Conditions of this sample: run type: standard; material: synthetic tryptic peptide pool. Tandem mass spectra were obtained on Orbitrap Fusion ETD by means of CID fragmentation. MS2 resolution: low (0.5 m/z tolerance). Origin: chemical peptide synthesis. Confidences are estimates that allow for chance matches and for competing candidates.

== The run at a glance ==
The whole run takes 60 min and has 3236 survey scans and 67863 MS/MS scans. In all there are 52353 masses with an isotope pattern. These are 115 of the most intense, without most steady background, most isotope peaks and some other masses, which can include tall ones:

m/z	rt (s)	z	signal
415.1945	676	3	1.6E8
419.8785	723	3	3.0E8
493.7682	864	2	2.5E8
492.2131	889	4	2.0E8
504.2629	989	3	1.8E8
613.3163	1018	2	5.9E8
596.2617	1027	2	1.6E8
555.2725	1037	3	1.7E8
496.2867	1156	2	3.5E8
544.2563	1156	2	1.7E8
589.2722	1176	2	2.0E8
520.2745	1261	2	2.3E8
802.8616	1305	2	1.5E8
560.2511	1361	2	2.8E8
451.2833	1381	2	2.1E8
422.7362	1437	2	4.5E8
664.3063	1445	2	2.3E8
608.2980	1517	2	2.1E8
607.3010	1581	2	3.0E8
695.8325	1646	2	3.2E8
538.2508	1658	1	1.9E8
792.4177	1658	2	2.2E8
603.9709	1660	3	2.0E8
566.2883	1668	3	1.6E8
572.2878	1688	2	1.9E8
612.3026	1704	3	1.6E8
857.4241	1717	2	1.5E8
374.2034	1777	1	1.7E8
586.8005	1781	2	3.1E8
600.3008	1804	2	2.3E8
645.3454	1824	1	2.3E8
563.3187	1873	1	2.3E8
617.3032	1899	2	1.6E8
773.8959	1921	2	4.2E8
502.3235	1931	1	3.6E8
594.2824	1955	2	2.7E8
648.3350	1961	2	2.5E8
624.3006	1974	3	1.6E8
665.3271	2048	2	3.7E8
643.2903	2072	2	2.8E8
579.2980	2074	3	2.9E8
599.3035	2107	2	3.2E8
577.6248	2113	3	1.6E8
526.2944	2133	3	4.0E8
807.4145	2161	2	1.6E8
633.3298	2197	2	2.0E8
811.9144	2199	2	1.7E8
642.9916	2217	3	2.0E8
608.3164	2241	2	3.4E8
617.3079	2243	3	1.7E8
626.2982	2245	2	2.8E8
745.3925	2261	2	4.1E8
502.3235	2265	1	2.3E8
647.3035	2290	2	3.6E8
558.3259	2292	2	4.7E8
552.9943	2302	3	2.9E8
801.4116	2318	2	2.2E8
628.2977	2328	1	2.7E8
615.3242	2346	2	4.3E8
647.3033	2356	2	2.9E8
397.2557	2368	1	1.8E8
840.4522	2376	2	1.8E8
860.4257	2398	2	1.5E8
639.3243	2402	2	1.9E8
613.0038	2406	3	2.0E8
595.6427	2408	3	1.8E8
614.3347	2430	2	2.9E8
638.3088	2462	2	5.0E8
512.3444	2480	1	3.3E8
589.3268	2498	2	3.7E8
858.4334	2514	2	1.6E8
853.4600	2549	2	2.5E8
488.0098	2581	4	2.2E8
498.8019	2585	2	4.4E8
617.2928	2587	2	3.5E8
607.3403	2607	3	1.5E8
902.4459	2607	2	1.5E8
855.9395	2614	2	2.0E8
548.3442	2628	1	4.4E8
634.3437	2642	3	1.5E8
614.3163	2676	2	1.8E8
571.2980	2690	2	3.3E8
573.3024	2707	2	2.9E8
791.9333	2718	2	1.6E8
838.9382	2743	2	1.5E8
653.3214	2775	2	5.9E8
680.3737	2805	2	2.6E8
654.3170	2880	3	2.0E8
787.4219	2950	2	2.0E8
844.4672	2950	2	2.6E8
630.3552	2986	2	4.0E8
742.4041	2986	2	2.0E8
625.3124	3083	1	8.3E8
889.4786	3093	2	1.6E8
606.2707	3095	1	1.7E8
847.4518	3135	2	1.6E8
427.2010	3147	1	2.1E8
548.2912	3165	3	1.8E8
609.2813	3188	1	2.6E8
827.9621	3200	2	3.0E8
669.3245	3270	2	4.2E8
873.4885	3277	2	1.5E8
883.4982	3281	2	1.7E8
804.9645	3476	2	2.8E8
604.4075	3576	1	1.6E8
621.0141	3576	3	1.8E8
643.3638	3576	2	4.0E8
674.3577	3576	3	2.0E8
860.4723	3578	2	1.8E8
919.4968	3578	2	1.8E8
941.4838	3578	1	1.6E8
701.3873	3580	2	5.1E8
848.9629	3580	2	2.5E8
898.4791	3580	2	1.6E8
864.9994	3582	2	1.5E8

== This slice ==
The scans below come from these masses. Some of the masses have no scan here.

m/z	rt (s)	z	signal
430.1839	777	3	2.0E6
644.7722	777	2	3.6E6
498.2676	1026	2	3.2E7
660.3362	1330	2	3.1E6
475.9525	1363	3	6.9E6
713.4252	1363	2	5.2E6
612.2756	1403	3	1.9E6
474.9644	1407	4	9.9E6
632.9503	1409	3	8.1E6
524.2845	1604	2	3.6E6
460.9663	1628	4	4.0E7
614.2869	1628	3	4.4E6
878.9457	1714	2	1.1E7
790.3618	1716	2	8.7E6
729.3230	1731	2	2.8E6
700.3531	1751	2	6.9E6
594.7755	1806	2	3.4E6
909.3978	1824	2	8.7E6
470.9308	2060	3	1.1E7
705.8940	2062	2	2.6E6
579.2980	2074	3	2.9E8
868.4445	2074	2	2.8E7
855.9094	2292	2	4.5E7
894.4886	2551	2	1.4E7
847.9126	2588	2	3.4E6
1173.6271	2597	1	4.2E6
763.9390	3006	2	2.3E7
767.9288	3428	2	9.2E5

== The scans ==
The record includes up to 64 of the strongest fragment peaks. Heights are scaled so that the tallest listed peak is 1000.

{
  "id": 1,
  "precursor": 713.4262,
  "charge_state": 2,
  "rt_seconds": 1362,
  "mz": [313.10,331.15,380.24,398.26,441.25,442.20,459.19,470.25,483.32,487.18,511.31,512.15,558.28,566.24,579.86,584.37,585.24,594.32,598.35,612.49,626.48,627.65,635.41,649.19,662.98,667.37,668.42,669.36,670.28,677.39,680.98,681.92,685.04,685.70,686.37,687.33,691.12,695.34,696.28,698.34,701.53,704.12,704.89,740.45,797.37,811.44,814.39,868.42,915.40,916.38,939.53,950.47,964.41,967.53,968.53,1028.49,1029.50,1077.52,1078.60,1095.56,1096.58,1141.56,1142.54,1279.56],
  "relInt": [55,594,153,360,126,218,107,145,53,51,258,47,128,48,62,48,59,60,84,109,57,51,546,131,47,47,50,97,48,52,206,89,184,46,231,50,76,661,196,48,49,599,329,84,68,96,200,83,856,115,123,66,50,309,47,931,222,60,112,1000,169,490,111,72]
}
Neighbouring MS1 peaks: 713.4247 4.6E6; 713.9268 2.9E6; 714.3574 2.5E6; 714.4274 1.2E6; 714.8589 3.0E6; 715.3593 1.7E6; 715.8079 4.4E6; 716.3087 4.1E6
Peak annotations: y(3)-H2O at 313.10; y(3) at 331.15; b(4)-H2O at 380.24; b(4) at 398.26; y(4)-H2O at 441.25; y(4)-NH3 at 442.20; y(4) at 459.19; a(5) at 483.32; b(5) at 511.31; b(5) isotope at 512.15; y(5) at 558.28; a(6) at 584.37; b(6)-H2O at 594.32; b(6) at 612.49; y(11) 2+ at 635.41; y(6)-H2O at 668.42; y(6)-NH3 at 669.36; y(6)-NH3 isotope at 670.28; y(12) 2+ at 685.04; y(6) at 686.37; y(6) isotope at 687.33; parent-H2O 2+ at 704.12; b(7) at 740.45; y(7)-NH3 at 797.37; y(7) at 814.39; b(8) at 868.42; y(8) at 915.40; y(8) isotope at 916.38; a(9) at 939.53; b(9)-NH3 at 950.47; b(9) at 967.53; b(9) isotope at 968.53; y(9) at 1028.49; y(9) isotope at 1029.50; b(10)-H2O at 1077.52; b(10)-NH3 at 1078.60; b(10) at 1095.56; b(10) isotope at 1096.58; y(10) at 1141.56; y(10) isotope at 1142.54; b(12) at 1279.56
Best hit: GVKIITQQVQPSK
Assignment confidence: firm, 99%

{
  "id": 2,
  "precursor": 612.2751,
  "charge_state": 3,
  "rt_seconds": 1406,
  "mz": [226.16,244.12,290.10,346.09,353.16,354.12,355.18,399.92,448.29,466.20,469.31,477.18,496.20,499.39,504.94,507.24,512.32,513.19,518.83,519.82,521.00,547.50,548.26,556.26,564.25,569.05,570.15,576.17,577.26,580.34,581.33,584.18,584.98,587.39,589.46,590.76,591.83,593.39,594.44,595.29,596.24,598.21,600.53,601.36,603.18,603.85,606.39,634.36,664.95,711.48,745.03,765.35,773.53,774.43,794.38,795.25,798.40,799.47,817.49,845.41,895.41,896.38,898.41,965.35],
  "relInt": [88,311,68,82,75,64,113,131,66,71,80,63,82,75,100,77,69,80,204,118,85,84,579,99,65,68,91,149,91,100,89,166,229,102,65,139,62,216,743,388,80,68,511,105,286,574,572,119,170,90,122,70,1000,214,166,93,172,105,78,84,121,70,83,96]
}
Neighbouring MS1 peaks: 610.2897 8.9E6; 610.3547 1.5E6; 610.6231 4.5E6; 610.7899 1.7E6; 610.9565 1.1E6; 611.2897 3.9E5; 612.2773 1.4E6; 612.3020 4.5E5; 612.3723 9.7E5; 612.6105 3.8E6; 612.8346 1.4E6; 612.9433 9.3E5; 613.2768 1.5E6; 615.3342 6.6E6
Peak annotations: b(2) at 290.10; y(8) 2+ at 448.29; b(4) at 507.24; b(9)-H2O 2+ at 512.32; y(5) at 547.50; b(5) at 564.25; parent-H2O 3+ at 606.39; y(6) at 634.36; y(12) 2+ at 664.95; y(13) 2+ at 745.03; y(14) 2+ at 773.53; y(7) at 794.38; y(8) at 895.41; y(8) isotope at 896.38
Best hit: C(cam)EGC(cam)GKTFTC(cam)SSTLVK
Assignment confidence: firm, 99%

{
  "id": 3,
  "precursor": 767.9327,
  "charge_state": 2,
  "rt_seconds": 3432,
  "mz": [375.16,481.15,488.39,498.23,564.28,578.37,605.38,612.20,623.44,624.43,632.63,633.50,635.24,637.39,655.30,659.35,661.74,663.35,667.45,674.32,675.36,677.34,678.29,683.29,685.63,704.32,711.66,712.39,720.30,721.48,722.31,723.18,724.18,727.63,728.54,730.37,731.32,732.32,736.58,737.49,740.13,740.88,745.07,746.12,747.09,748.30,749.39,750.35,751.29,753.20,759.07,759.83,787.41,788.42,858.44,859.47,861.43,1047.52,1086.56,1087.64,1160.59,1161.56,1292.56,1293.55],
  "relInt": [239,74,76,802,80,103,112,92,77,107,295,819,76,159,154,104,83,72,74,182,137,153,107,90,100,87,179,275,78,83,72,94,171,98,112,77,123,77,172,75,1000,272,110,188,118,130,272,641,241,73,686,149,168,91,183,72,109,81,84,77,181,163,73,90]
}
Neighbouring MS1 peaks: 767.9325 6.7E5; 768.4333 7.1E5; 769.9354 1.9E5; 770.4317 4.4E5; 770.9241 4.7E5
Peak annotations: y(3) at 375.16; y(4) at 488.39; b(5) at 564.28; b(6)-H2O at 659.35; y(6) at 674.32; b(6) at 677.34; a(7) at 720.30; b(7)-H2O at 730.37; b(7) at 748.30; parent-H2O 2+ at 759.07; y(7) at 787.41; y(7) isotope at 788.42; y(8) at 858.44; y(8) isotope at 859.47; b(8) at 861.43; b(10) at 1047.52; y(10) at 1086.56; b(11) at 1160.59; b(11) isotope at 1161.56
Best hit: TAYLDIALDALSIR
Assignment confidence: good, 90%

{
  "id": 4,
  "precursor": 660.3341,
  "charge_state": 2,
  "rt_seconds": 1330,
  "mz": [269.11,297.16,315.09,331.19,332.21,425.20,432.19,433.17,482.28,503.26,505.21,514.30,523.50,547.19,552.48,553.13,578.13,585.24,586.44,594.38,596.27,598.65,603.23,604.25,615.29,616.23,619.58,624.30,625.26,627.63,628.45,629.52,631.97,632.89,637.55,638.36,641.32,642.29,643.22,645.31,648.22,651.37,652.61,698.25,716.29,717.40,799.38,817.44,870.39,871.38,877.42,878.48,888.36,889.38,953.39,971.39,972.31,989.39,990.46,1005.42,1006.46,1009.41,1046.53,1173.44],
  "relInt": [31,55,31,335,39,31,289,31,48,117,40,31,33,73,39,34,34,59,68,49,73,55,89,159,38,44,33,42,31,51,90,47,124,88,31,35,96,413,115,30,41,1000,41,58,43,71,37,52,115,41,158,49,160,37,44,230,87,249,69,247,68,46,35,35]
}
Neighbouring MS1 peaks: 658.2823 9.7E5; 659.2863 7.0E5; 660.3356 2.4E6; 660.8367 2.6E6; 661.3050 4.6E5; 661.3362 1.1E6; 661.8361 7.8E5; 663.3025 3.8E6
Peak annotations: b(3)-H2O at 297.16; b(3) at 315.09; y(3) at 331.19; b(4)-H2O at 425.20; y(4) at 432.19; y(4) isotope at 433.17; y(5) at 503.26; b(5)-H2O at 585.24; b(5) at 603.23; y(6) at 604.25; parent-H2O 2+ at 651.37; b(6)-H2O at 698.25; b(6) at 716.29; y(7) at 717.40; b(7)-H2O at 799.38; b(7) at 817.44; b(8)-H2O at 870.39; y(8) at 877.42; y(8) isotope at 878.48; b(8) at 888.36; b(8) isotope at 889.38; b(9)-H2O at 971.39; b(9)-H2O isotope at 972.31; b(9) at 989.39; b(9) isotope at 990.46; y(9) at 1005.42; y(9) isotope at 1006.46; b(11) at 1173.44
Best hit: TVNQC(cam)LTATPSK
Assignment confidence: firm, 99%

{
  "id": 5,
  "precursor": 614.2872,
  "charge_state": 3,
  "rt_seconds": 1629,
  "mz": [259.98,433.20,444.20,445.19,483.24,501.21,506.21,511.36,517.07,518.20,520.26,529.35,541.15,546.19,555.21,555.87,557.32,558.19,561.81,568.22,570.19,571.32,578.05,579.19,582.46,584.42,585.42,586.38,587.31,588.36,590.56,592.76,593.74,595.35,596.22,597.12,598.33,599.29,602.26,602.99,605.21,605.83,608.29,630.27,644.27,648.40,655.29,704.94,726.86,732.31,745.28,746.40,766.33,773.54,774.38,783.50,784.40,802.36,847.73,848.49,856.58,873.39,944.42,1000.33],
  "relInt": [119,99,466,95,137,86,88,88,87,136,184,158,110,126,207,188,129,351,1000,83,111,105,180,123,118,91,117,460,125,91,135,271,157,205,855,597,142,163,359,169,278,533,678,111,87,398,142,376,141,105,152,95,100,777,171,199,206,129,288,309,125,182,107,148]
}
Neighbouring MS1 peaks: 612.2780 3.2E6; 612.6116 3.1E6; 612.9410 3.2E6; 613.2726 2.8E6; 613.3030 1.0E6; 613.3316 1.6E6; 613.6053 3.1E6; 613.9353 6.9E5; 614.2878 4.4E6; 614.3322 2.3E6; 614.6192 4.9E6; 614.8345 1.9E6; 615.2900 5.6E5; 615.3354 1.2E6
Peak annotations: b(4) at 433.20; y(4)-NH3 at 501.21; y(4) at 518.20; b(9) 2+ at 520.26; b(5) at 546.19; y(8) 2+ at 555.21; y(13) 3+ at 561.81; parent-H2O 3+ at 608.29; y(10) 2+ at 648.40; y(5) at 655.29; y(11) 2+ at 704.94; b(12) 2+ at 726.86; b(7) at 732.31; y(12) 2+ at 773.54; b(13) 2+ at 783.50; y(6)-H2O at 784.40; y(6) at 802.36
Best hit: ASHHIGEFC(cam)FHEIEK
Assignment confidence: firm, 99%

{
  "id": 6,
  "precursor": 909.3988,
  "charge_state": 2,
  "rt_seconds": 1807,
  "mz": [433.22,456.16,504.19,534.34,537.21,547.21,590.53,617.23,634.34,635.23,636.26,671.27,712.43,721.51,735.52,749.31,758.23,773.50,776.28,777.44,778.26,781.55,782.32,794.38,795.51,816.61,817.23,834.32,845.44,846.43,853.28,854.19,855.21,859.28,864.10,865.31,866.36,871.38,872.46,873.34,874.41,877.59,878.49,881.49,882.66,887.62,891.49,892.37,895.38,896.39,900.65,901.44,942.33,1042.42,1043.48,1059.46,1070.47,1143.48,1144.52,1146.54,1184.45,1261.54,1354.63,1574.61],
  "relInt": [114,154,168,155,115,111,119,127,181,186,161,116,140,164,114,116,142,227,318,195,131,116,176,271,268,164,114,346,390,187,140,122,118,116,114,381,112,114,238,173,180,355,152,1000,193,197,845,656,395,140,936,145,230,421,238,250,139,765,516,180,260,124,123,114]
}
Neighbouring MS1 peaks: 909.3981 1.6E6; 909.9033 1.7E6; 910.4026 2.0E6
Against scan 2, this peptide measures about 17.02 Da lighter. The peaks in common include that scan's y(6), y(7), y(8) and y(14) 2+.
Peak annotations: y(5) or b(5) at 547.21; y(6)-NH3 at 617.23; y(6) at 634.34; b(7)-H2O at 758.23; y(14) 2+ at 773.50; b(7) at 776.28; b(7) isotope at 777.44; y(7) at 794.38; y(8) at 895.38; y(8) isotope at 896.39; parent-H2O 2+ at 900.65; y(9) at 1042.42; y(9) isotope at 1043.48; y(10) at 1143.48; y(10) isotope at 1144.52; b(10) at 1184.45
Best hit: C(pyrocam)EGC(cam)GKTFTC(cam)SSTLVK
Assignment confidence: fair, 70%
Not ruled out: anything else, speculative, 30%

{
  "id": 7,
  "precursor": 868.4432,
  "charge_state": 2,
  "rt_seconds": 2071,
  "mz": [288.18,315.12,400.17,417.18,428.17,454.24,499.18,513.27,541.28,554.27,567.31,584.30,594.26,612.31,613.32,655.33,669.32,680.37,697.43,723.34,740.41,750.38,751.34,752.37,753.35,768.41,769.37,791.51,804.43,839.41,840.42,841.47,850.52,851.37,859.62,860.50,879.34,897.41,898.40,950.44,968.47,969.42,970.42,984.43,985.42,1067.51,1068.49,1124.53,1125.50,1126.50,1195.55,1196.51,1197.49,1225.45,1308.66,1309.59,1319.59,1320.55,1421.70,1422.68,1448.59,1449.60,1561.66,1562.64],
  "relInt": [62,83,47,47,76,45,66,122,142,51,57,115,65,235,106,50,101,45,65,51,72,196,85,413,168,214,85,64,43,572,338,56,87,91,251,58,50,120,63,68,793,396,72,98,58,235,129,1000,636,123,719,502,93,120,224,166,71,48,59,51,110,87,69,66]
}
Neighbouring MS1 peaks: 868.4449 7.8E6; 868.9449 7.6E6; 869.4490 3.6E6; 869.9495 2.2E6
Peak annotations: y(2) at 288.18; b(3) at 315.12; y(3) at 417.18; b(4) at 428.17; a(5) at 513.27; b(5) at 541.28; y(4) at 554.27; a(6) at 584.30; b(6)-H2O at 594.26; b(6) at 612.31; b(6) isotope at 613.32; y(5) at 655.33; b(7) at 669.32; a(8) at 740.41; b(8)-H2O at 750.38; b(8)-H2O isotope at 751.34; y(6) at 752.37; y(6) isotope at 753.35; b(8) at 768.41; b(8) isotope at 769.37; y(14) 2+ at 791.51; y(7) at 839.41; y(7) isotope at 840.42; parent-H2O 2+ at 859.62; b(9)-H2O at 879.34; b(9) at 897.41; b(9) isotope at 898.40; y(8)-H2O at 950.44; y(8) at 968.47; y(8) isotope at 969.42; b(10) at 984.43; b(10) isotope at 985.42; y(9) at 1067.51; y(9) isotope at 1068.49; y(10) at 1124.53; y(10) isotope at 1125.50; y(11) at 1195.55; y(11) isotope at 1196.51; y(12) at 1308.66; y(12) isotope at 1309.59; b(13) at 1319.59; b(13) isotope at 1320.55; y(13) at 1421.70; y(13) isotope at 1422.68; b(14) at 1448.59; b(14) isotope at 1449.60; b(15) at 1561.66; b(15) isotope at 1562.64
Best hit: GPC(cam)LLAGVESPTHEIR
Assignment confidence: firm, 99%

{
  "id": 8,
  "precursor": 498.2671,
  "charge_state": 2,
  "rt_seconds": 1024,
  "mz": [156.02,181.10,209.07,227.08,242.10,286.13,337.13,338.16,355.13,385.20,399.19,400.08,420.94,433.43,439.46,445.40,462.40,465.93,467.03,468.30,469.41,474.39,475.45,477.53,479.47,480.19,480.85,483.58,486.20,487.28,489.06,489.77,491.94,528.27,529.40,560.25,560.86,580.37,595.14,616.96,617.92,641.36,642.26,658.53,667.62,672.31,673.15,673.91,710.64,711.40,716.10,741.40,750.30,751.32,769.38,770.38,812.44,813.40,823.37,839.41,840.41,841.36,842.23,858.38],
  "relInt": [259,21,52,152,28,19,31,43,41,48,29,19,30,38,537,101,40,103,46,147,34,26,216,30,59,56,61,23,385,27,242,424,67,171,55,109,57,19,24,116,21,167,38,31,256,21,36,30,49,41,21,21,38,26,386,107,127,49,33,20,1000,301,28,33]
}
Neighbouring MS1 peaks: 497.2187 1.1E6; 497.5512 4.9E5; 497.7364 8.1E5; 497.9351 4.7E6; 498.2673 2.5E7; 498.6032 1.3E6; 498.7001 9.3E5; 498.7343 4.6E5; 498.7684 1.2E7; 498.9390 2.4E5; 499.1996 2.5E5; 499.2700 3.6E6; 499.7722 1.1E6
Peak annotations: y(1) at 156.02; y(2)-H2O at 209.07; y(2) at 227.08; b(2) at 286.13; y(3)-H2O at 337.13; y(3)-NH3 at 338.16; y(3) at 355.13; b(3) at 399.19; y(4) at 468.30; y(4) isotope at 469.41; parent-H2O 2+ at 489.06; b(4) at 528.27; b(4) isotope at 529.40; b(5) at 641.36; b(5) isotope at 642.26; a(6) at 741.40; b(6) at 769.38; b(6) isotope at 770.38; a(7) at 812.44; b(7)-NH3 at 823.37; y(7) at 839.41; b(7) at 840.41; b(7) isotope at 841.36
Best hit: REIEIQAH
Assignment confidence: firm, 99%

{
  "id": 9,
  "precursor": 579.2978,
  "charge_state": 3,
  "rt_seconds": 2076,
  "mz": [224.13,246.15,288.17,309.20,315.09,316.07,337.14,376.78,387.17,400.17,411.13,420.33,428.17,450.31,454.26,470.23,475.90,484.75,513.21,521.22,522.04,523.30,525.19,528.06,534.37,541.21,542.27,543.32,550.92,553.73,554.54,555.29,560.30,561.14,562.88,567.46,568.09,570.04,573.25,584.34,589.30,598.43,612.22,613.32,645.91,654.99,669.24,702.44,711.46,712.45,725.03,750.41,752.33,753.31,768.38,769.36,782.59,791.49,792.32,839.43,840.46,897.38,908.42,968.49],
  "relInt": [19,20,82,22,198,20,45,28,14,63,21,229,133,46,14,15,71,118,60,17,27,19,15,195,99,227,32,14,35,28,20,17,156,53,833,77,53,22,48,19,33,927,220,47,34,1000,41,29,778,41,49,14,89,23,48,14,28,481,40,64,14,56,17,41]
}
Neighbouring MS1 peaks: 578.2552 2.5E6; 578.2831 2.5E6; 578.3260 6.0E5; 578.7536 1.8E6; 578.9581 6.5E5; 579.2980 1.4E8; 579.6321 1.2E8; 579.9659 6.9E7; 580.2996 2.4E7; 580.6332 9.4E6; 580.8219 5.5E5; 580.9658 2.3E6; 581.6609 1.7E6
The same neutral mass as scan 7, at another charge and at about the same time. Recurring here: that scan's b(7), b(8), b(9), y(2), y(6), y(7), y(8) and y(14) 2+.
Peak annotations: y(2) at 288.17; b(3) at 315.09; y(7) 2+ at 420.33; b(4) at 428.17; y(8) 2+ at 484.75; a(5) at 513.21; y(14) 3+ at 528.06; y(9) 2+ at 534.37; b(5) at 541.21; b(5) isotope at 542.27; y(15) 3+ at 560.30; y(10) 2+ at 562.88; y(11) 2+ at 598.43; b(6) at 612.22; b(6) isotope at 613.32; y(12) 2+ at 654.99; b(7) at 669.24; y(13) 2+ at 711.46; b(14) 2+ at 725.03; y(6) at 752.33; y(6) isotope at 753.31; b(8) at 768.38; b(8) isotope at 769.36; y(14) 2+ at 791.49; y(7) at 839.43; y(7) isotope at 840.46; b(9) at 897.38; y(8) at 968.49
Best hit: GPC(cam)LLAGVESPTHEIR
Assignment confidence: firm, 99%

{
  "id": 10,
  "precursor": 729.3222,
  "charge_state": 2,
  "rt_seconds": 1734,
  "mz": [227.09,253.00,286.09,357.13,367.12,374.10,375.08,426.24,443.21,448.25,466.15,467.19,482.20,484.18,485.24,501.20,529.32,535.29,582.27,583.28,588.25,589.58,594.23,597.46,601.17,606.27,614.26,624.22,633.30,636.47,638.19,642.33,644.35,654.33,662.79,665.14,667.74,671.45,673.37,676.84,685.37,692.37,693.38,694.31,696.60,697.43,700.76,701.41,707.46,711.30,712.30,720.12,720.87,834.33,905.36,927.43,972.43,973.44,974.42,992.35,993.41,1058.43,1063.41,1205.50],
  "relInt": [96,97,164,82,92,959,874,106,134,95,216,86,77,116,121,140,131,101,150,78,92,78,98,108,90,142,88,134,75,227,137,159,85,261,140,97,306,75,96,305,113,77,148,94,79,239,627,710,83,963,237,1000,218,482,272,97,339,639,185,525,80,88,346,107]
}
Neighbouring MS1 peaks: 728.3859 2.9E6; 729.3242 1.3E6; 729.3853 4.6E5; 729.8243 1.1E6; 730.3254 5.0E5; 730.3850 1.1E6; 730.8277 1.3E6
Peak annotations: y(2) at 253.00; a(4) at 367.12; b(5) at 466.15; b(5) isotope at 467.19; y(4) at 501.20; b(7)-H2O at 606.27; b(7) at 624.22; y(12)-H2O 2+ at 633.30; y(12) 2+ at 642.33; b(13) 2+ or y(13)-H2O 2+ at 676.84; parent-H2O 2+ at 720.12; y(7) at 834.33; y(8) at 905.36; y(9) at 992.35; y(9) isotope at 993.41; b(11) at 1058.43; y(10) at 1063.41; b(12) at 1205.50
Best hit: SSGYASAPHVTM(ox)FS
Assignment confidence: firm, 99%

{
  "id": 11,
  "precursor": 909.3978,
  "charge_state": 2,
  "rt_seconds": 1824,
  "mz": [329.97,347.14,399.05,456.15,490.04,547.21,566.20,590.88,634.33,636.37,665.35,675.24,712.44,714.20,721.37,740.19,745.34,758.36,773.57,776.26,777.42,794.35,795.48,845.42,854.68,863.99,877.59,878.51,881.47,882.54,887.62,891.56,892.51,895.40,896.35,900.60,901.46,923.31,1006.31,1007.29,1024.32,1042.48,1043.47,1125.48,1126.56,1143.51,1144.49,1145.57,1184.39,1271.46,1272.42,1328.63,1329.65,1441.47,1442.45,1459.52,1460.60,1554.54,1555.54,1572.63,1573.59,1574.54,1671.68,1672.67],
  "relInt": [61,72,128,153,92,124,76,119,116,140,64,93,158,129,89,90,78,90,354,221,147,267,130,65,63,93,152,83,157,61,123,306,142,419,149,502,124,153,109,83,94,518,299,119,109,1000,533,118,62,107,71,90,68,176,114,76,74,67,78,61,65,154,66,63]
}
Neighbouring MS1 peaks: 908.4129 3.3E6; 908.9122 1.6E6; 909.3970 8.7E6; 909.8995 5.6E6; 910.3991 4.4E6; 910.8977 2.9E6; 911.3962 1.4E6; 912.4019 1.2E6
Relative to scan 2, the neutral mass is about 17.02 Da lighter. The peaks in common include that scan's y(6), y(7), y(8), y(13) 2+ and y(14) 2+. Shifted by that mass: that scan's b(4) to 490.04.
Peak annotations: b(3) at 329.97; b(4) at 490.04; y(5) or b(5) at 547.21; y(6) at 634.33; y(11) 2+ or b(11) 2+ at 636.37; b(6) at 675.24; y(13) 2+ at 745.34; b(7)-H2O at 758.36; y(14) 2+ at 773.57; b(7) at 776.26; y(7) at 794.35; y(7) isotope at 795.48; y(8) at 895.40; y(8) isotope at 896.35; parent-H2O 2+ at 900.60; b(8) at 923.31; b(9)-H2O at 1006.31; b(9) at 1024.32; y(9) at 1042.48; y(9) isotope at 1043.47; y(10)-H2O at 1125.48; y(10) at 1143.51; y(10) isotope at 1144.49; b(10) at 1184.39; b(11) at 1271.46; b(11) isotope at 1272.42; y(12) at 1328.63; y(12) isotope at 1329.65; b(13)-H2O at 1441.47; b(13) at 1459.52; b(13) isotope at 1460.60; b(14)-H2O at 1554.54; b(14)-NH3 at 1555.54; b(14) at 1572.63; b(14) isotope at 1573.59; b(15) at 1671.68; b(15) isotope at 1672.67
Best hit: C(pyrocam)EGC(cam)GKTFTC(cam)SSTLVK
Assignment confidence: fair, 75%
Not ruled out: anything else, speculative, 25%

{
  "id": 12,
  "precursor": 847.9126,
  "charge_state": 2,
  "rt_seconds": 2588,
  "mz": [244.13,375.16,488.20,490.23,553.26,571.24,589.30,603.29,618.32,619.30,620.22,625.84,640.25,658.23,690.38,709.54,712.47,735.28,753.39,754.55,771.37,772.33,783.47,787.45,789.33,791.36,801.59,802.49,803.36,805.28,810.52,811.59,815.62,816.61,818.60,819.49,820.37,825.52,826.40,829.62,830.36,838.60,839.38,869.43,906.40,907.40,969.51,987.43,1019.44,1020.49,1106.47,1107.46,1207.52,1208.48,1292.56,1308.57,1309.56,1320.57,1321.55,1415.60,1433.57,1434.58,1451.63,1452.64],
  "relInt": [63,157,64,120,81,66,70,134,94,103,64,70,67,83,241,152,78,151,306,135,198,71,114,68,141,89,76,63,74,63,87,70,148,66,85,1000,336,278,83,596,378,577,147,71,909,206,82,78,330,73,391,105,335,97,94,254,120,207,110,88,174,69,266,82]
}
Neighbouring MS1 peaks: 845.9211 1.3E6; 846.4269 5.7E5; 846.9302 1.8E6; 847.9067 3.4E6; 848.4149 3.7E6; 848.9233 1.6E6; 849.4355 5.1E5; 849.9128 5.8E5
Peak annotations: y(2) at 244.13; y(3) at 375.16; b(5) at 488.20; y(4) at 490.23; b(6)-H2O at 571.24; b(6) at 589.30; y(5) at 603.29; b(7)-H2O at 658.23; y(6) at 690.38; b(8)-H2O at 771.37; b(8) at 789.33; y(15)-H2O 2+ at 803.36; y(7) at 819.49; y(7) isotope at 820.37; parent-H2O 2+ at 838.60; y(8) at 906.40; y(8) isotope at 907.40; b(10)-H2O at 987.43; y(9) at 1019.44; y(9) isotope at 1020.49; y(10) at 1106.47; y(10) isotope at 1107.46; y(11) at 1207.52; y(11) isotope at 1208.48; a(13) at 1292.56; y(12) at 1308.57; y(12) isotope at 1309.56; b(13) at 1320.57; b(13) isotope at 1321.55; b(14)-H2O at 1433.57; b(14)-H2O isotope at 1434.58; b(14) at 1451.63; b(14) isotope at 1452.64
Best hit: ADSLTTSISESLDMPK
Assignment confidence: firm, 99%

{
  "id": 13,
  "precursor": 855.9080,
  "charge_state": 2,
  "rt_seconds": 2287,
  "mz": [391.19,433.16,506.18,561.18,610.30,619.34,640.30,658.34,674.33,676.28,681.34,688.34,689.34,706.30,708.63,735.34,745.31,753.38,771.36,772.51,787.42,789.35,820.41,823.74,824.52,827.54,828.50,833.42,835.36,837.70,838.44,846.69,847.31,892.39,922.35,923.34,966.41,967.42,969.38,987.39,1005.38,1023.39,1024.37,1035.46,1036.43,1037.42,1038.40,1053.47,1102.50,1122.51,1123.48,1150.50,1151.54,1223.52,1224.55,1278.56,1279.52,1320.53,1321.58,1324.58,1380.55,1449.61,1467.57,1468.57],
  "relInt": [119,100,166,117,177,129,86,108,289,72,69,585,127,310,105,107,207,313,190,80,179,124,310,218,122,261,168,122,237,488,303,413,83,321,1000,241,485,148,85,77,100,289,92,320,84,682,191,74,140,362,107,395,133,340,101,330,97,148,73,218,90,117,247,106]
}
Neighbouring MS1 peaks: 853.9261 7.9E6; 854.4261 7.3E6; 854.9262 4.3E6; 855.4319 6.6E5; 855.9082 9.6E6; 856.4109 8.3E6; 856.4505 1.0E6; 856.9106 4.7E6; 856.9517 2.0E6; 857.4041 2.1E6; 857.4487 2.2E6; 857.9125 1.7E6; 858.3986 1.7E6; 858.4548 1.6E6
Against scan 12, this peptide measures about 15.99 Da heavier. Shared peaks include that scan's b(8) and b(13). Moved by the same mass: that scan's b(14) to 1467.57, y(3) to 391.19, y(4) to 506.18, y(5) to 619.34, y(6) to 706.30.
Peak annotations: y(3) at 391.19; y(4) at 506.18; a(6) at 561.18; y(5) at 619.34; b(7)-H2O at 658.34; b(7) at 676.28; y(6) at 706.30; b(8)-H2O at 771.36; b(8)-H2O isotope at 772.51; b(8) at 789.35; y(15) 2+ at 820.41; y(7) at 835.36; parent-H2O 2+ at 846.69; y(8) at 922.35; y(8) isotope at 923.34; b(10)-H2O at 987.39; b(10) at 1005.38; y(9) at 1035.46; y(9) isotope at 1036.43; y(10) at 1122.51; y(10) isotope at 1123.48; y(11) at 1223.52; y(11) isotope at 1224.55; b(13) at 1320.53; b(13) isotope at 1321.58; y(12) at 1324.58; b(14)-H2O at 1449.61; b(14) at 1467.57; b(14) isotope at 1468.57
Best hit: ADSLTTSISESLDM(ox)PK
Assignment confidence: firm, 99%

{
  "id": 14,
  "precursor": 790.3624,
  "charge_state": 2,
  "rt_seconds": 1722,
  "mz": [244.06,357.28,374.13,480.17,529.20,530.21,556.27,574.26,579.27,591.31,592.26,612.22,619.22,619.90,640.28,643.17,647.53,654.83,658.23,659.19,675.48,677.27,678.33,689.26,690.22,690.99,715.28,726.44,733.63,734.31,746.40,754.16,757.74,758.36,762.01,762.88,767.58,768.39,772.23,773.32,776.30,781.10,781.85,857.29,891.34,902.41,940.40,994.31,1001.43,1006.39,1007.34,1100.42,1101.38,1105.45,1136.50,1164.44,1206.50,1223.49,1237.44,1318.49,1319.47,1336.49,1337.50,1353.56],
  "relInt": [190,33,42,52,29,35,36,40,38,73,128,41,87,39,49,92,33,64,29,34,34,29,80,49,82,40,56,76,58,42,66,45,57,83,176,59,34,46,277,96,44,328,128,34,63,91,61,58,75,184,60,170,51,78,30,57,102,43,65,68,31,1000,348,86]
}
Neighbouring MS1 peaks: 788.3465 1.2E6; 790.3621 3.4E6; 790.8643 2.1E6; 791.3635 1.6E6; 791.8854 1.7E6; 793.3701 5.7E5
Peak annotations: y(2) or a(3) at 244.06; b(5) at 480.17; y(5) at 579.27; a(6) at 612.22; y(10) 2+ at 619.22; b(6) at 640.28; y(11) 2+ at 654.83; y(6) at 678.33; y(12) 2+ at 690.22; y(7)-NH3 at 776.30; parent-H2O 2+ at 781.10; b(8) at 902.41; y(8) at 940.40; b(9) at 1001.43; y(9) at 1100.42; y(9) isotope at 1101.38; a(10) at 1136.50; b(10) at 1164.44; y(10) at 1237.44; b(12)-H2O at 1318.49; b(12)-H2O isotope at 1319.47; b(12) at 1336.49; b(12) isotope at 1337.50
Best hit: LSAAHC(cam)FDVYGDPK
Assignment confidence: firm, 99%

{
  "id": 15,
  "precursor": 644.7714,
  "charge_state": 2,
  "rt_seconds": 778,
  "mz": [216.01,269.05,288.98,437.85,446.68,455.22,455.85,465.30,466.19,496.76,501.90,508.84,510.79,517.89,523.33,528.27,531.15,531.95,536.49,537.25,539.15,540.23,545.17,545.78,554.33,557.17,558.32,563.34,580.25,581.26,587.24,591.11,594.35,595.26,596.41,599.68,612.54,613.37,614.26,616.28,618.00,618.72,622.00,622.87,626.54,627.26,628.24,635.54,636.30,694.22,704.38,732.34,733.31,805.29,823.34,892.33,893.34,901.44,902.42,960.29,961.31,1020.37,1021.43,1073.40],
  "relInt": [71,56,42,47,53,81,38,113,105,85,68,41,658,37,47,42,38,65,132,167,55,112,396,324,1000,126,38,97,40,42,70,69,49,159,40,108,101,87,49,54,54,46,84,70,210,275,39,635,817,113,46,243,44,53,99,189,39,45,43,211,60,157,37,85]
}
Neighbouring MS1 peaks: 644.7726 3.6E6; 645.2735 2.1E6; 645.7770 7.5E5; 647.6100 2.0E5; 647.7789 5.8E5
Peak annotations: b(2) at 216.01; y(2) at 269.05; b(4) at 466.19; b(8) 2+ at 510.79; y(8) 2+ at 537.25; y(4)-H2O at 539.15; y(4)-NH3 at 540.23; b(9) 2+ at 554.33; y(4) at 557.17; y(4) isotope at 558.32; y(9) 2+ at 594.35; b(5) at 595.26; b(5) isotope at 596.41; parent-H2O 2+ at 635.54; y(5) at 694.22; a(6) at 704.38; b(6) at 732.34; b(6) isotope at 733.31; y(6)-H2O at 805.29; y(6) at 823.34; b(7) at 892.33; b(7) isotope at 893.34; y(7) at 960.29; y(7) isotope at 961.31; b(8) at 1020.37; b(8) isotope at 1021.43; y(8) at 1073.40
Best hit: TNIHEHC(cam)QSY
Assignment confidence: firm, 99%

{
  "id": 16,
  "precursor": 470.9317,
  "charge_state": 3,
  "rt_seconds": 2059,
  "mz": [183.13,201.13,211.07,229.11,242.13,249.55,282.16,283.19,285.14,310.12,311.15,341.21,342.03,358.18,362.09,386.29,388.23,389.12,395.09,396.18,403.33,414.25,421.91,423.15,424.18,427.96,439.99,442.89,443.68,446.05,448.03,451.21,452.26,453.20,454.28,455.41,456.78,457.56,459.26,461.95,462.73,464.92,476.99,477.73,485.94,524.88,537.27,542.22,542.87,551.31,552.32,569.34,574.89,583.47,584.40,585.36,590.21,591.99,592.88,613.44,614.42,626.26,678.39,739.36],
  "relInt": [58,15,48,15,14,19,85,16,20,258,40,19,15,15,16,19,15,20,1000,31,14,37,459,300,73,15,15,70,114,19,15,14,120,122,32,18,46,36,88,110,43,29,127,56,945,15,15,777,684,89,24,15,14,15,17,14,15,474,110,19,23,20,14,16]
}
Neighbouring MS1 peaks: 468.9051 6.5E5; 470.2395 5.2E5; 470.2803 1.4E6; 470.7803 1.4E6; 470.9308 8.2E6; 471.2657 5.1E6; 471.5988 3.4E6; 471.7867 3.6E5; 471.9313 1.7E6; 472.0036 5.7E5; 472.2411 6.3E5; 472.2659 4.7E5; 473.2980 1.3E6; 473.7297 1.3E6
Peak annotations: b(2)-H2O at 211.07; b(3)-H2O at 310.12; y(10) 3+ at 395.09; y(7) 2+ or b(7) 2+ at 421.91; y(8)-H2O 2+ at 476.99; y(8) 2+ at 485.94; y(9) 2+ at 542.22; b(5)-H2O or y(5)-H2O at 551.31; y(10) 2+ at 591.99
Best hit: EVVLQC(cam)IATIHK
Assignment confidence: firm, 99%

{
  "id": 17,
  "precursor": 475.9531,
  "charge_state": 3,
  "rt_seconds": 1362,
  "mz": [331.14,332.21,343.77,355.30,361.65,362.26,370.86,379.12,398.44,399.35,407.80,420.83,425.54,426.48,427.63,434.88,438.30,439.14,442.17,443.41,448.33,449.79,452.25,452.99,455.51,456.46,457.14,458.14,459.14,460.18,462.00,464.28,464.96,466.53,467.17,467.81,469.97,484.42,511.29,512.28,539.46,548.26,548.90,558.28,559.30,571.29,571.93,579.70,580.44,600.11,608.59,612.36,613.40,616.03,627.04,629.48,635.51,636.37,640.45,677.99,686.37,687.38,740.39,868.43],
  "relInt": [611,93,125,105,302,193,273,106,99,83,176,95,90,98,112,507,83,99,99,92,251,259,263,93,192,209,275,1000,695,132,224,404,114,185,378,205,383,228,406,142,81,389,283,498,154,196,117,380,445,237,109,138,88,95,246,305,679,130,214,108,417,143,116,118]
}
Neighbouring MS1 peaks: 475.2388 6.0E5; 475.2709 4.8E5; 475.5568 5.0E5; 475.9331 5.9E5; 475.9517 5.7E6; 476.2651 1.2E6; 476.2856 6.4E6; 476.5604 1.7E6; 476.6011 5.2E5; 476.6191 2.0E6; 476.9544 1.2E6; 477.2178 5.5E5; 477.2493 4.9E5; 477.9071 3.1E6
The same neutral mass as scan 1, at another charge and at about the same time. Shared peaks include that scan's b(5), b(6), b(7), b(8), y(3), y(5), y(6) and y(11) 2+.
Peak annotations: y(3) at 331.14; y(6) 2+ at 343.77; b(7) 2+ at 370.86; y(7) 2+ at 407.80; b(8) 2+ at 434.88; y(4)-NH3 at 442.17; y(8) 2+ at 458.14; parent-H2O 3+ at 469.97; b(9) 2+ at 484.42; b(5) at 511.29; b(5) isotope at 512.28; b(10) 2+ at 548.26; y(5) at 558.28; y(5) isotope at 559.30; y(10) 2+ at 571.29; b(6) at 612.36; y(11) 2+ at 635.51; b(12) 2+ at 640.45; y(6) at 686.37; y(6) isotope at 687.38; b(7) at 740.39; b(8) at 868.43
Best hit: GVKIITQQVQPSK
Assignment confidence: firm, 99%

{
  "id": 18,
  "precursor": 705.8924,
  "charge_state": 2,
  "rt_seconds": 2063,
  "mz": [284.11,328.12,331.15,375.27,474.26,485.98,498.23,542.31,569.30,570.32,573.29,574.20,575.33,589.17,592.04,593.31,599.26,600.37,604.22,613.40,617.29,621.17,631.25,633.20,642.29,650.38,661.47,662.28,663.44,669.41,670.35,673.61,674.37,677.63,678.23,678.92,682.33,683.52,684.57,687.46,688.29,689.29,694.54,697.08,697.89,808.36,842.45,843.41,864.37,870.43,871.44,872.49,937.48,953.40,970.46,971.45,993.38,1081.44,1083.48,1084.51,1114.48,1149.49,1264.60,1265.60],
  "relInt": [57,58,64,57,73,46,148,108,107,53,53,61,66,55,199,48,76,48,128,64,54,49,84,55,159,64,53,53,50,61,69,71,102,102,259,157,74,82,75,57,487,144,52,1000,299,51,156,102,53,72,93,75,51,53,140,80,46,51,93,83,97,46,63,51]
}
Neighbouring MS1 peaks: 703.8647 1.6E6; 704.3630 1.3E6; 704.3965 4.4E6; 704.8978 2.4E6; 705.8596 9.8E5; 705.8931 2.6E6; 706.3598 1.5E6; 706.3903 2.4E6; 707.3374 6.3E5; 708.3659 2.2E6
Peak annotations: y(2) at 284.11; b(3) at 328.12; y(4) at 498.23; y(9) 2+ at 542.31; b(5) or y(5) at 569.30; y(10) 2+ at 592.04; y(6) at 682.33; parent-H2O 2+ at 697.08; y(7) or b(7) at 842.45; y(8)-NH3 at 953.40; y(8) at 970.46; y(8) isotope at 971.45; y(9) at 1083.48; b(11) at 1264.60; b(11) isotope at 1265.60
Best hit: EVVLQC(cam)IATIHK
Assignment confidence: firm, 99%

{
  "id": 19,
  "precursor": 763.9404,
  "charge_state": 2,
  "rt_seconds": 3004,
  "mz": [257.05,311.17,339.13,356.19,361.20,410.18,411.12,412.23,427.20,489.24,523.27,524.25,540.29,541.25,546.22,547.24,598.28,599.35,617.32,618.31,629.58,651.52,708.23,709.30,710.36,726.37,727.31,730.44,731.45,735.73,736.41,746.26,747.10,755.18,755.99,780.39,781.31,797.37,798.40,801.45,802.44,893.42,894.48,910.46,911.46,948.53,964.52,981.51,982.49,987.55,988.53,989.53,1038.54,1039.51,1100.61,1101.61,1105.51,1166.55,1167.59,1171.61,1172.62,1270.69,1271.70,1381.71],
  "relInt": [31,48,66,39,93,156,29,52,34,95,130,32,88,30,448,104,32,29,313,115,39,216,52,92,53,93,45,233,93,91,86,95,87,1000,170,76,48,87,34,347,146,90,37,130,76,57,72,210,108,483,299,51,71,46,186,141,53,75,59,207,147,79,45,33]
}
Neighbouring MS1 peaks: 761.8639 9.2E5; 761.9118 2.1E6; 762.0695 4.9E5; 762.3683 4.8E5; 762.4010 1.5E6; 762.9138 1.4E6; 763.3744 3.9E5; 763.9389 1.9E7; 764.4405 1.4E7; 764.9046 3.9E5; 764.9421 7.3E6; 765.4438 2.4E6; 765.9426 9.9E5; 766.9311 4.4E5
Peak annotations: b(3) at 257.05; b(4)-NH3 at 339.13; b(4) at 356.19; y(3) at 361.20; b(5)-NH3 at 410.18; b(5)-NH3 isotope at 411.12; b(5) at 427.20; y(4) at 489.24; b(6)-NH3 at 523.27; b(6)-NH3 isotope at 524.25; b(6) at 540.29; b(6) isotope at 541.25; y(5) at 546.22; y(5) isotope at 547.24; y(6) at 617.32; y(6) isotope at 618.31; b(7)-NH3 at 709.30; b(7)-NH3 isotope at 710.36; b(7) at 726.37; b(7) isotope at 727.31; y(7) at 730.44; y(7) isotope at 731.45; parent-H2O 2+ at 755.18; b(8)-NH3 at 780.39; b(8)-NH3 isotope at 781.31; b(8) at 797.37; b(8) isotope at 798.40; y(8) at 801.45; y(8) isotope at 802.44; b(9)-NH3 at 893.42; b(9)-NH3 isotope at 894.48; b(9) at 910.46; b(9) isotope at 911.46; b(10)-NH3 at 964.52; b(10) at 981.51; b(10) isotope at 982.49; y(9) at 987.55; y(9) isotope at 988.53; b(11) at 1038.54; b(11) isotope at 1039.51; y(10) at 1100.61; y(10) isotope at 1101.61; b(12) at 1166.55; b(12) isotope at 1167.59; y(11) at 1171.61; y(11) isotope at 1172.62; y(12) at 1270.69; y(12) isotope at 1271.70; y(14)-NH3 at 1381.71
Best hit: QGAVALWALAGQTLK
Assignment confidence: firm, 99%

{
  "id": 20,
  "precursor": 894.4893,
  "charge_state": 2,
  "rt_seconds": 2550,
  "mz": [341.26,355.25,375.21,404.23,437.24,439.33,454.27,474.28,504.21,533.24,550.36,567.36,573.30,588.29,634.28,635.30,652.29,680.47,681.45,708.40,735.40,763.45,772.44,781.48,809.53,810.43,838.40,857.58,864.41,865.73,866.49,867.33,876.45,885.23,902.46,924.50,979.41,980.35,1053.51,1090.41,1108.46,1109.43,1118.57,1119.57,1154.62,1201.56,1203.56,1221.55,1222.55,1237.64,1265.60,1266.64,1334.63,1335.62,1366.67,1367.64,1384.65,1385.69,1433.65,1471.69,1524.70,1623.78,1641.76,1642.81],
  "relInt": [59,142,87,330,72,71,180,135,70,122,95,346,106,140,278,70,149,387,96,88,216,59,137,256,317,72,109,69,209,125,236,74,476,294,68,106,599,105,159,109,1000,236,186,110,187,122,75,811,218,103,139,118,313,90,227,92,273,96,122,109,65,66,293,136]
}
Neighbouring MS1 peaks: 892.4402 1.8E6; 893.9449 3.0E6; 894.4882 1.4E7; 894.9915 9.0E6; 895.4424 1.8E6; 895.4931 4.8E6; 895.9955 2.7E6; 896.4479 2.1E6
Peak annotations: b(3) at 355.25; y(4) at 404.23; b(4)-NH3 at 437.24; b(4) at 454.27; y(5) at 533.24; b(5)-NH3 at 550.36; b(5) at 567.36; y(6) at 634.28; y(6) isotope at 635.30; b(6) at 680.47; b(6) isotope at 681.45; y(13)-H2O 2+ at 708.40; y(7) at 735.40; a(7) or y(14) 2+ at 781.48; b(7) at 809.53; b(7) isotope at 810.43; y(15) 2+ at 838.40; y(8) at 864.41; b(8) at 924.50; y(9) at 979.41; y(9) isotope at 980.35; b(9) at 1053.51; y(10)-H2O at 1090.41; y(10) at 1108.46; y(10) isotope at 1109.43; b(10) at 1154.62; y(11)-H2O at 1203.56; y(11) at 1221.55; y(11) isotope at 1222.55; b(11)-H2O at 1237.64; y(12) at 1334.63; y(12) isotope at 1335.62; b(12)-H2O at 1366.67; b(12) at 1384.65; b(12) isotope at 1385.69; y(13) at 1433.65; b(13) at 1471.69; b(14)-H2O at 1524.70; b(15)-H2O at 1623.78; b(15) at 1641.76; b(15) isotope at 1642.81
Best hit: LIQVLLEDETTESAVK
Assignment confidence: firm, 99%

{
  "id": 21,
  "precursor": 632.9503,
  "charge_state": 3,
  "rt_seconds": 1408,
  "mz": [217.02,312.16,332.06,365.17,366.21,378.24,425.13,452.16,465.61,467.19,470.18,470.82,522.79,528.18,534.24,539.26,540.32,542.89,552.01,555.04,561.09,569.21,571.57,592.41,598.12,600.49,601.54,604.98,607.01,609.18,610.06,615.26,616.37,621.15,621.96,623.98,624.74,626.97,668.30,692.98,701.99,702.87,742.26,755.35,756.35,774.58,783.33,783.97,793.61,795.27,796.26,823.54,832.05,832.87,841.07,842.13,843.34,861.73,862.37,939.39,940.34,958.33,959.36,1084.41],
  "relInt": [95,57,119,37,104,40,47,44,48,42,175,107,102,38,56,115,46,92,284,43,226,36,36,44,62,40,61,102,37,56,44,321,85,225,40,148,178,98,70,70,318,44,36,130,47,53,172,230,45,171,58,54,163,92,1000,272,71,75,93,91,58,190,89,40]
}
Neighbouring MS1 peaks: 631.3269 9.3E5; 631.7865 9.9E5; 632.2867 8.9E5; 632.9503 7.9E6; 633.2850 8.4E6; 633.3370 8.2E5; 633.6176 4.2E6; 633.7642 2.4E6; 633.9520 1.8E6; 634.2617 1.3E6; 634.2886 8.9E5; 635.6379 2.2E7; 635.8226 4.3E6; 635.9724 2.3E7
Peak annotations: b(2) at 217.02; y(2) at 312.16; b(3) at 332.06; y(6) 2+ at 378.24; y(3) at 425.13; y(8) 2+ at 470.18; y(13) 3+ at 522.79; b(9) 2+ at 528.18; y(4) at 539.26; y(4) isotope at 540.32; y(9)-H2O 2+ at 542.89; y(9) 2+ or b(5) at 552.01; y(14) 3+ at 561.09; y(10) 2+ at 609.18; b(11) 2+ at 615.26; parent-H2O 3+ at 626.97; y(5) at 668.30; y(12) 2+ at 701.99; y(6) at 755.35; y(6) isotope at 756.35; y(13) 2+ at 783.33; b(7) at 795.27; b(7) isotope at 796.26; y(14)-H2O 2+ at 832.05; y(14) 2+ at 841.07; b(15) 2+ at 861.73; y(8) at 939.39; b(8) at 958.33; b(8) isotope at 959.36
Best hit: SEDYGKDYPSSENLHR
Assignment confidence: firm, 99%

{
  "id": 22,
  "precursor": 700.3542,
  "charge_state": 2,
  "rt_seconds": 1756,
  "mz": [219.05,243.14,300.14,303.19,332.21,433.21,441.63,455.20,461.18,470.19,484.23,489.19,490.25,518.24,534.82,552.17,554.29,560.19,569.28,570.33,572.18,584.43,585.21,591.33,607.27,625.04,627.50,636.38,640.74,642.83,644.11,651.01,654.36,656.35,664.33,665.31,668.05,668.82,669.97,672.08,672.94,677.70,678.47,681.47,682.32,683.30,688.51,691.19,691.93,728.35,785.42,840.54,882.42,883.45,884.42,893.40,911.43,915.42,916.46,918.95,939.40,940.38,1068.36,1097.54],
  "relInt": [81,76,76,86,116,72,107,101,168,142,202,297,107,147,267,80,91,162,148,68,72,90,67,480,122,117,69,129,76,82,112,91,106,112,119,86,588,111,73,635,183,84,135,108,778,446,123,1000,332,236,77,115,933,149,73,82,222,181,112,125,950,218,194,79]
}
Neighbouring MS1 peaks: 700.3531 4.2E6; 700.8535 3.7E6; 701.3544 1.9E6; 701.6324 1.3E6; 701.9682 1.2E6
Peak annotations: b(2) at 219.05; y(2) at 303.19; b(3) at 332.21; a(4) at 433.21; y(9) 2+ at 441.63; b(4) at 461.18; y(10) 2+ at 470.19; y(4) at 489.19; b(5) at 518.24; y(11) 2+ at 534.82; y(5) at 560.19; y(12) 2+ at 591.33; b(7)-H2O at 654.36; parent-H2O 2+ at 691.19; y(7) at 728.35; y(8) at 785.42; y(9) at 882.42; y(9) isotope at 883.45; b(10)-H2O at 893.40; b(10) at 911.43; y(10) at 939.40; y(10) isotope at 940.38; y(11) at 1068.36; b(12) at 1097.54
Best hit: AFLEGPGPAAGEQR
Assignment confidence: firm, 99%

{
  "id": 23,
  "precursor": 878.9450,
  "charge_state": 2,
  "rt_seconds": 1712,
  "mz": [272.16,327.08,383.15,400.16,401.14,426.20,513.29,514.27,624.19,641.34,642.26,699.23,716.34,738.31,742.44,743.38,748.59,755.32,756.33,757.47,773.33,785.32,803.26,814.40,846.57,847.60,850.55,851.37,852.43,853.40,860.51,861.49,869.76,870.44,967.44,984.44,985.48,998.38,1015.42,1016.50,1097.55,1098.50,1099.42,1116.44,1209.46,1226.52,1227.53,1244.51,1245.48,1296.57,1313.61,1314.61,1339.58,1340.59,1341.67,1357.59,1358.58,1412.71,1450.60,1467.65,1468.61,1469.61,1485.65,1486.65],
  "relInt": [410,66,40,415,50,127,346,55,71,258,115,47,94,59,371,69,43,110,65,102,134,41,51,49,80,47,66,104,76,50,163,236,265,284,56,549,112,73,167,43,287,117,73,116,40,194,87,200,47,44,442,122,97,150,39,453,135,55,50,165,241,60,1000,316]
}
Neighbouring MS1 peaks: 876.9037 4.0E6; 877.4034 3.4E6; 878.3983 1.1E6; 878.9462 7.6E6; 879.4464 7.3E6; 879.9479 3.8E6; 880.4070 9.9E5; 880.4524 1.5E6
Peak annotations: y(2) at 272.16; b(3)-H2O at 327.08; y(3)-NH3 at 383.15; y(3) at 400.16; y(3) isotope at 401.14; b(4)-H2O at 426.20; y(4) at 513.29; y(5) at 641.34; y(6) at 742.44; y(6) isotope at 743.38; b(7)-H2O at 755.32; y(13) 2+ at 757.47; b(7) at 773.33; parent-H2O 2+ at 869.76; y(7) at 870.44; y(8)-NH3 at 967.44; y(8) at 984.44; y(8) isotope at 985.48; b(9)-NH3 at 998.38; b(9) at 1015.42; b(9) isotope at 1016.50; y(9) at 1097.55; b(10) at 1116.44; y(10) or b(11)-H2O at 1226.52; b(11) at 1244.51; b(11) isotope at 1245.48; y(11)-NH3 at 1296.57; y(11) at 1313.61; y(11) isotope at 1314.61; b(12)-H2O at 1339.58; b(12)-NH3 at 1340.59; b(12)-NH3 isotope at 1341.67; b(12) at 1357.59; b(12) isotope at 1358.58; y(12) at 1412.71; b(13)-H2O at 1467.65; b(13)-NH3 at 1468.61; b(13)-NH3 isotope at 1469.61; b(13) at 1485.65; b(13) isotope at 1486.65
Best hit: NETVSELNQTQLQPR
Assignment confidence: firm, 98%

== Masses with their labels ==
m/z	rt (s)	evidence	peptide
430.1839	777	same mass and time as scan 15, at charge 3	TNIHEHC(cam)QSY
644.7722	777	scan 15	TNIHEHC(cam)QSY
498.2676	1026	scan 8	REIEIQAH
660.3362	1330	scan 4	TVNQC(cam)LTATPSK
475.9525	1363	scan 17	GVKIITQQVQPSK
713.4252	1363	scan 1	GVKIITQQVQPSK
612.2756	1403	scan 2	C(cam)EGC(cam)GKTFTC(cam)SSTLVK
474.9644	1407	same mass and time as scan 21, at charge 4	SEDYGKDYPSSENLHR
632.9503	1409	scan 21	SEDYGKDYPSSENLHR
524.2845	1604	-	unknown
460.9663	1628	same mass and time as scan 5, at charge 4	ASHHIGEFC(cam)FHEIEK
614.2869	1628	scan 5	ASHHIGEFC(cam)FHEIEK
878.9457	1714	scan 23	NETVSELNQTQLQPR
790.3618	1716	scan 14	LSAAHC(cam)FDVYGDPK
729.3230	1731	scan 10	SSGYASAPHVTM(ox)FS
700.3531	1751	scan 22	AFLEGPGPAAGEQR
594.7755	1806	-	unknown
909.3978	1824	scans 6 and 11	C(pyrocam)EGC(cam)GKTFTC(cam)SSTLVK (uncertain)
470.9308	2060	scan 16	EVVLQC(cam)IATIHK
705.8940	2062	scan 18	EVVLQC(cam)IATIHK
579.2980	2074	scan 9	GPC(cam)LLAGVESPTHEIR
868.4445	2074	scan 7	GPC(cam)LLAGVESPTHEIR
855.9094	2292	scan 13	ADSLTTSISESLDM(ox)PK
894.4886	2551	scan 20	LIQVLLEDETTESAVK
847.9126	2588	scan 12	ADSLTTSISESLDMPK
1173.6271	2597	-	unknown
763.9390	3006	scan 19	QGAVALWALAGQTLK
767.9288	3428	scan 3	TAYLDIALDALSIR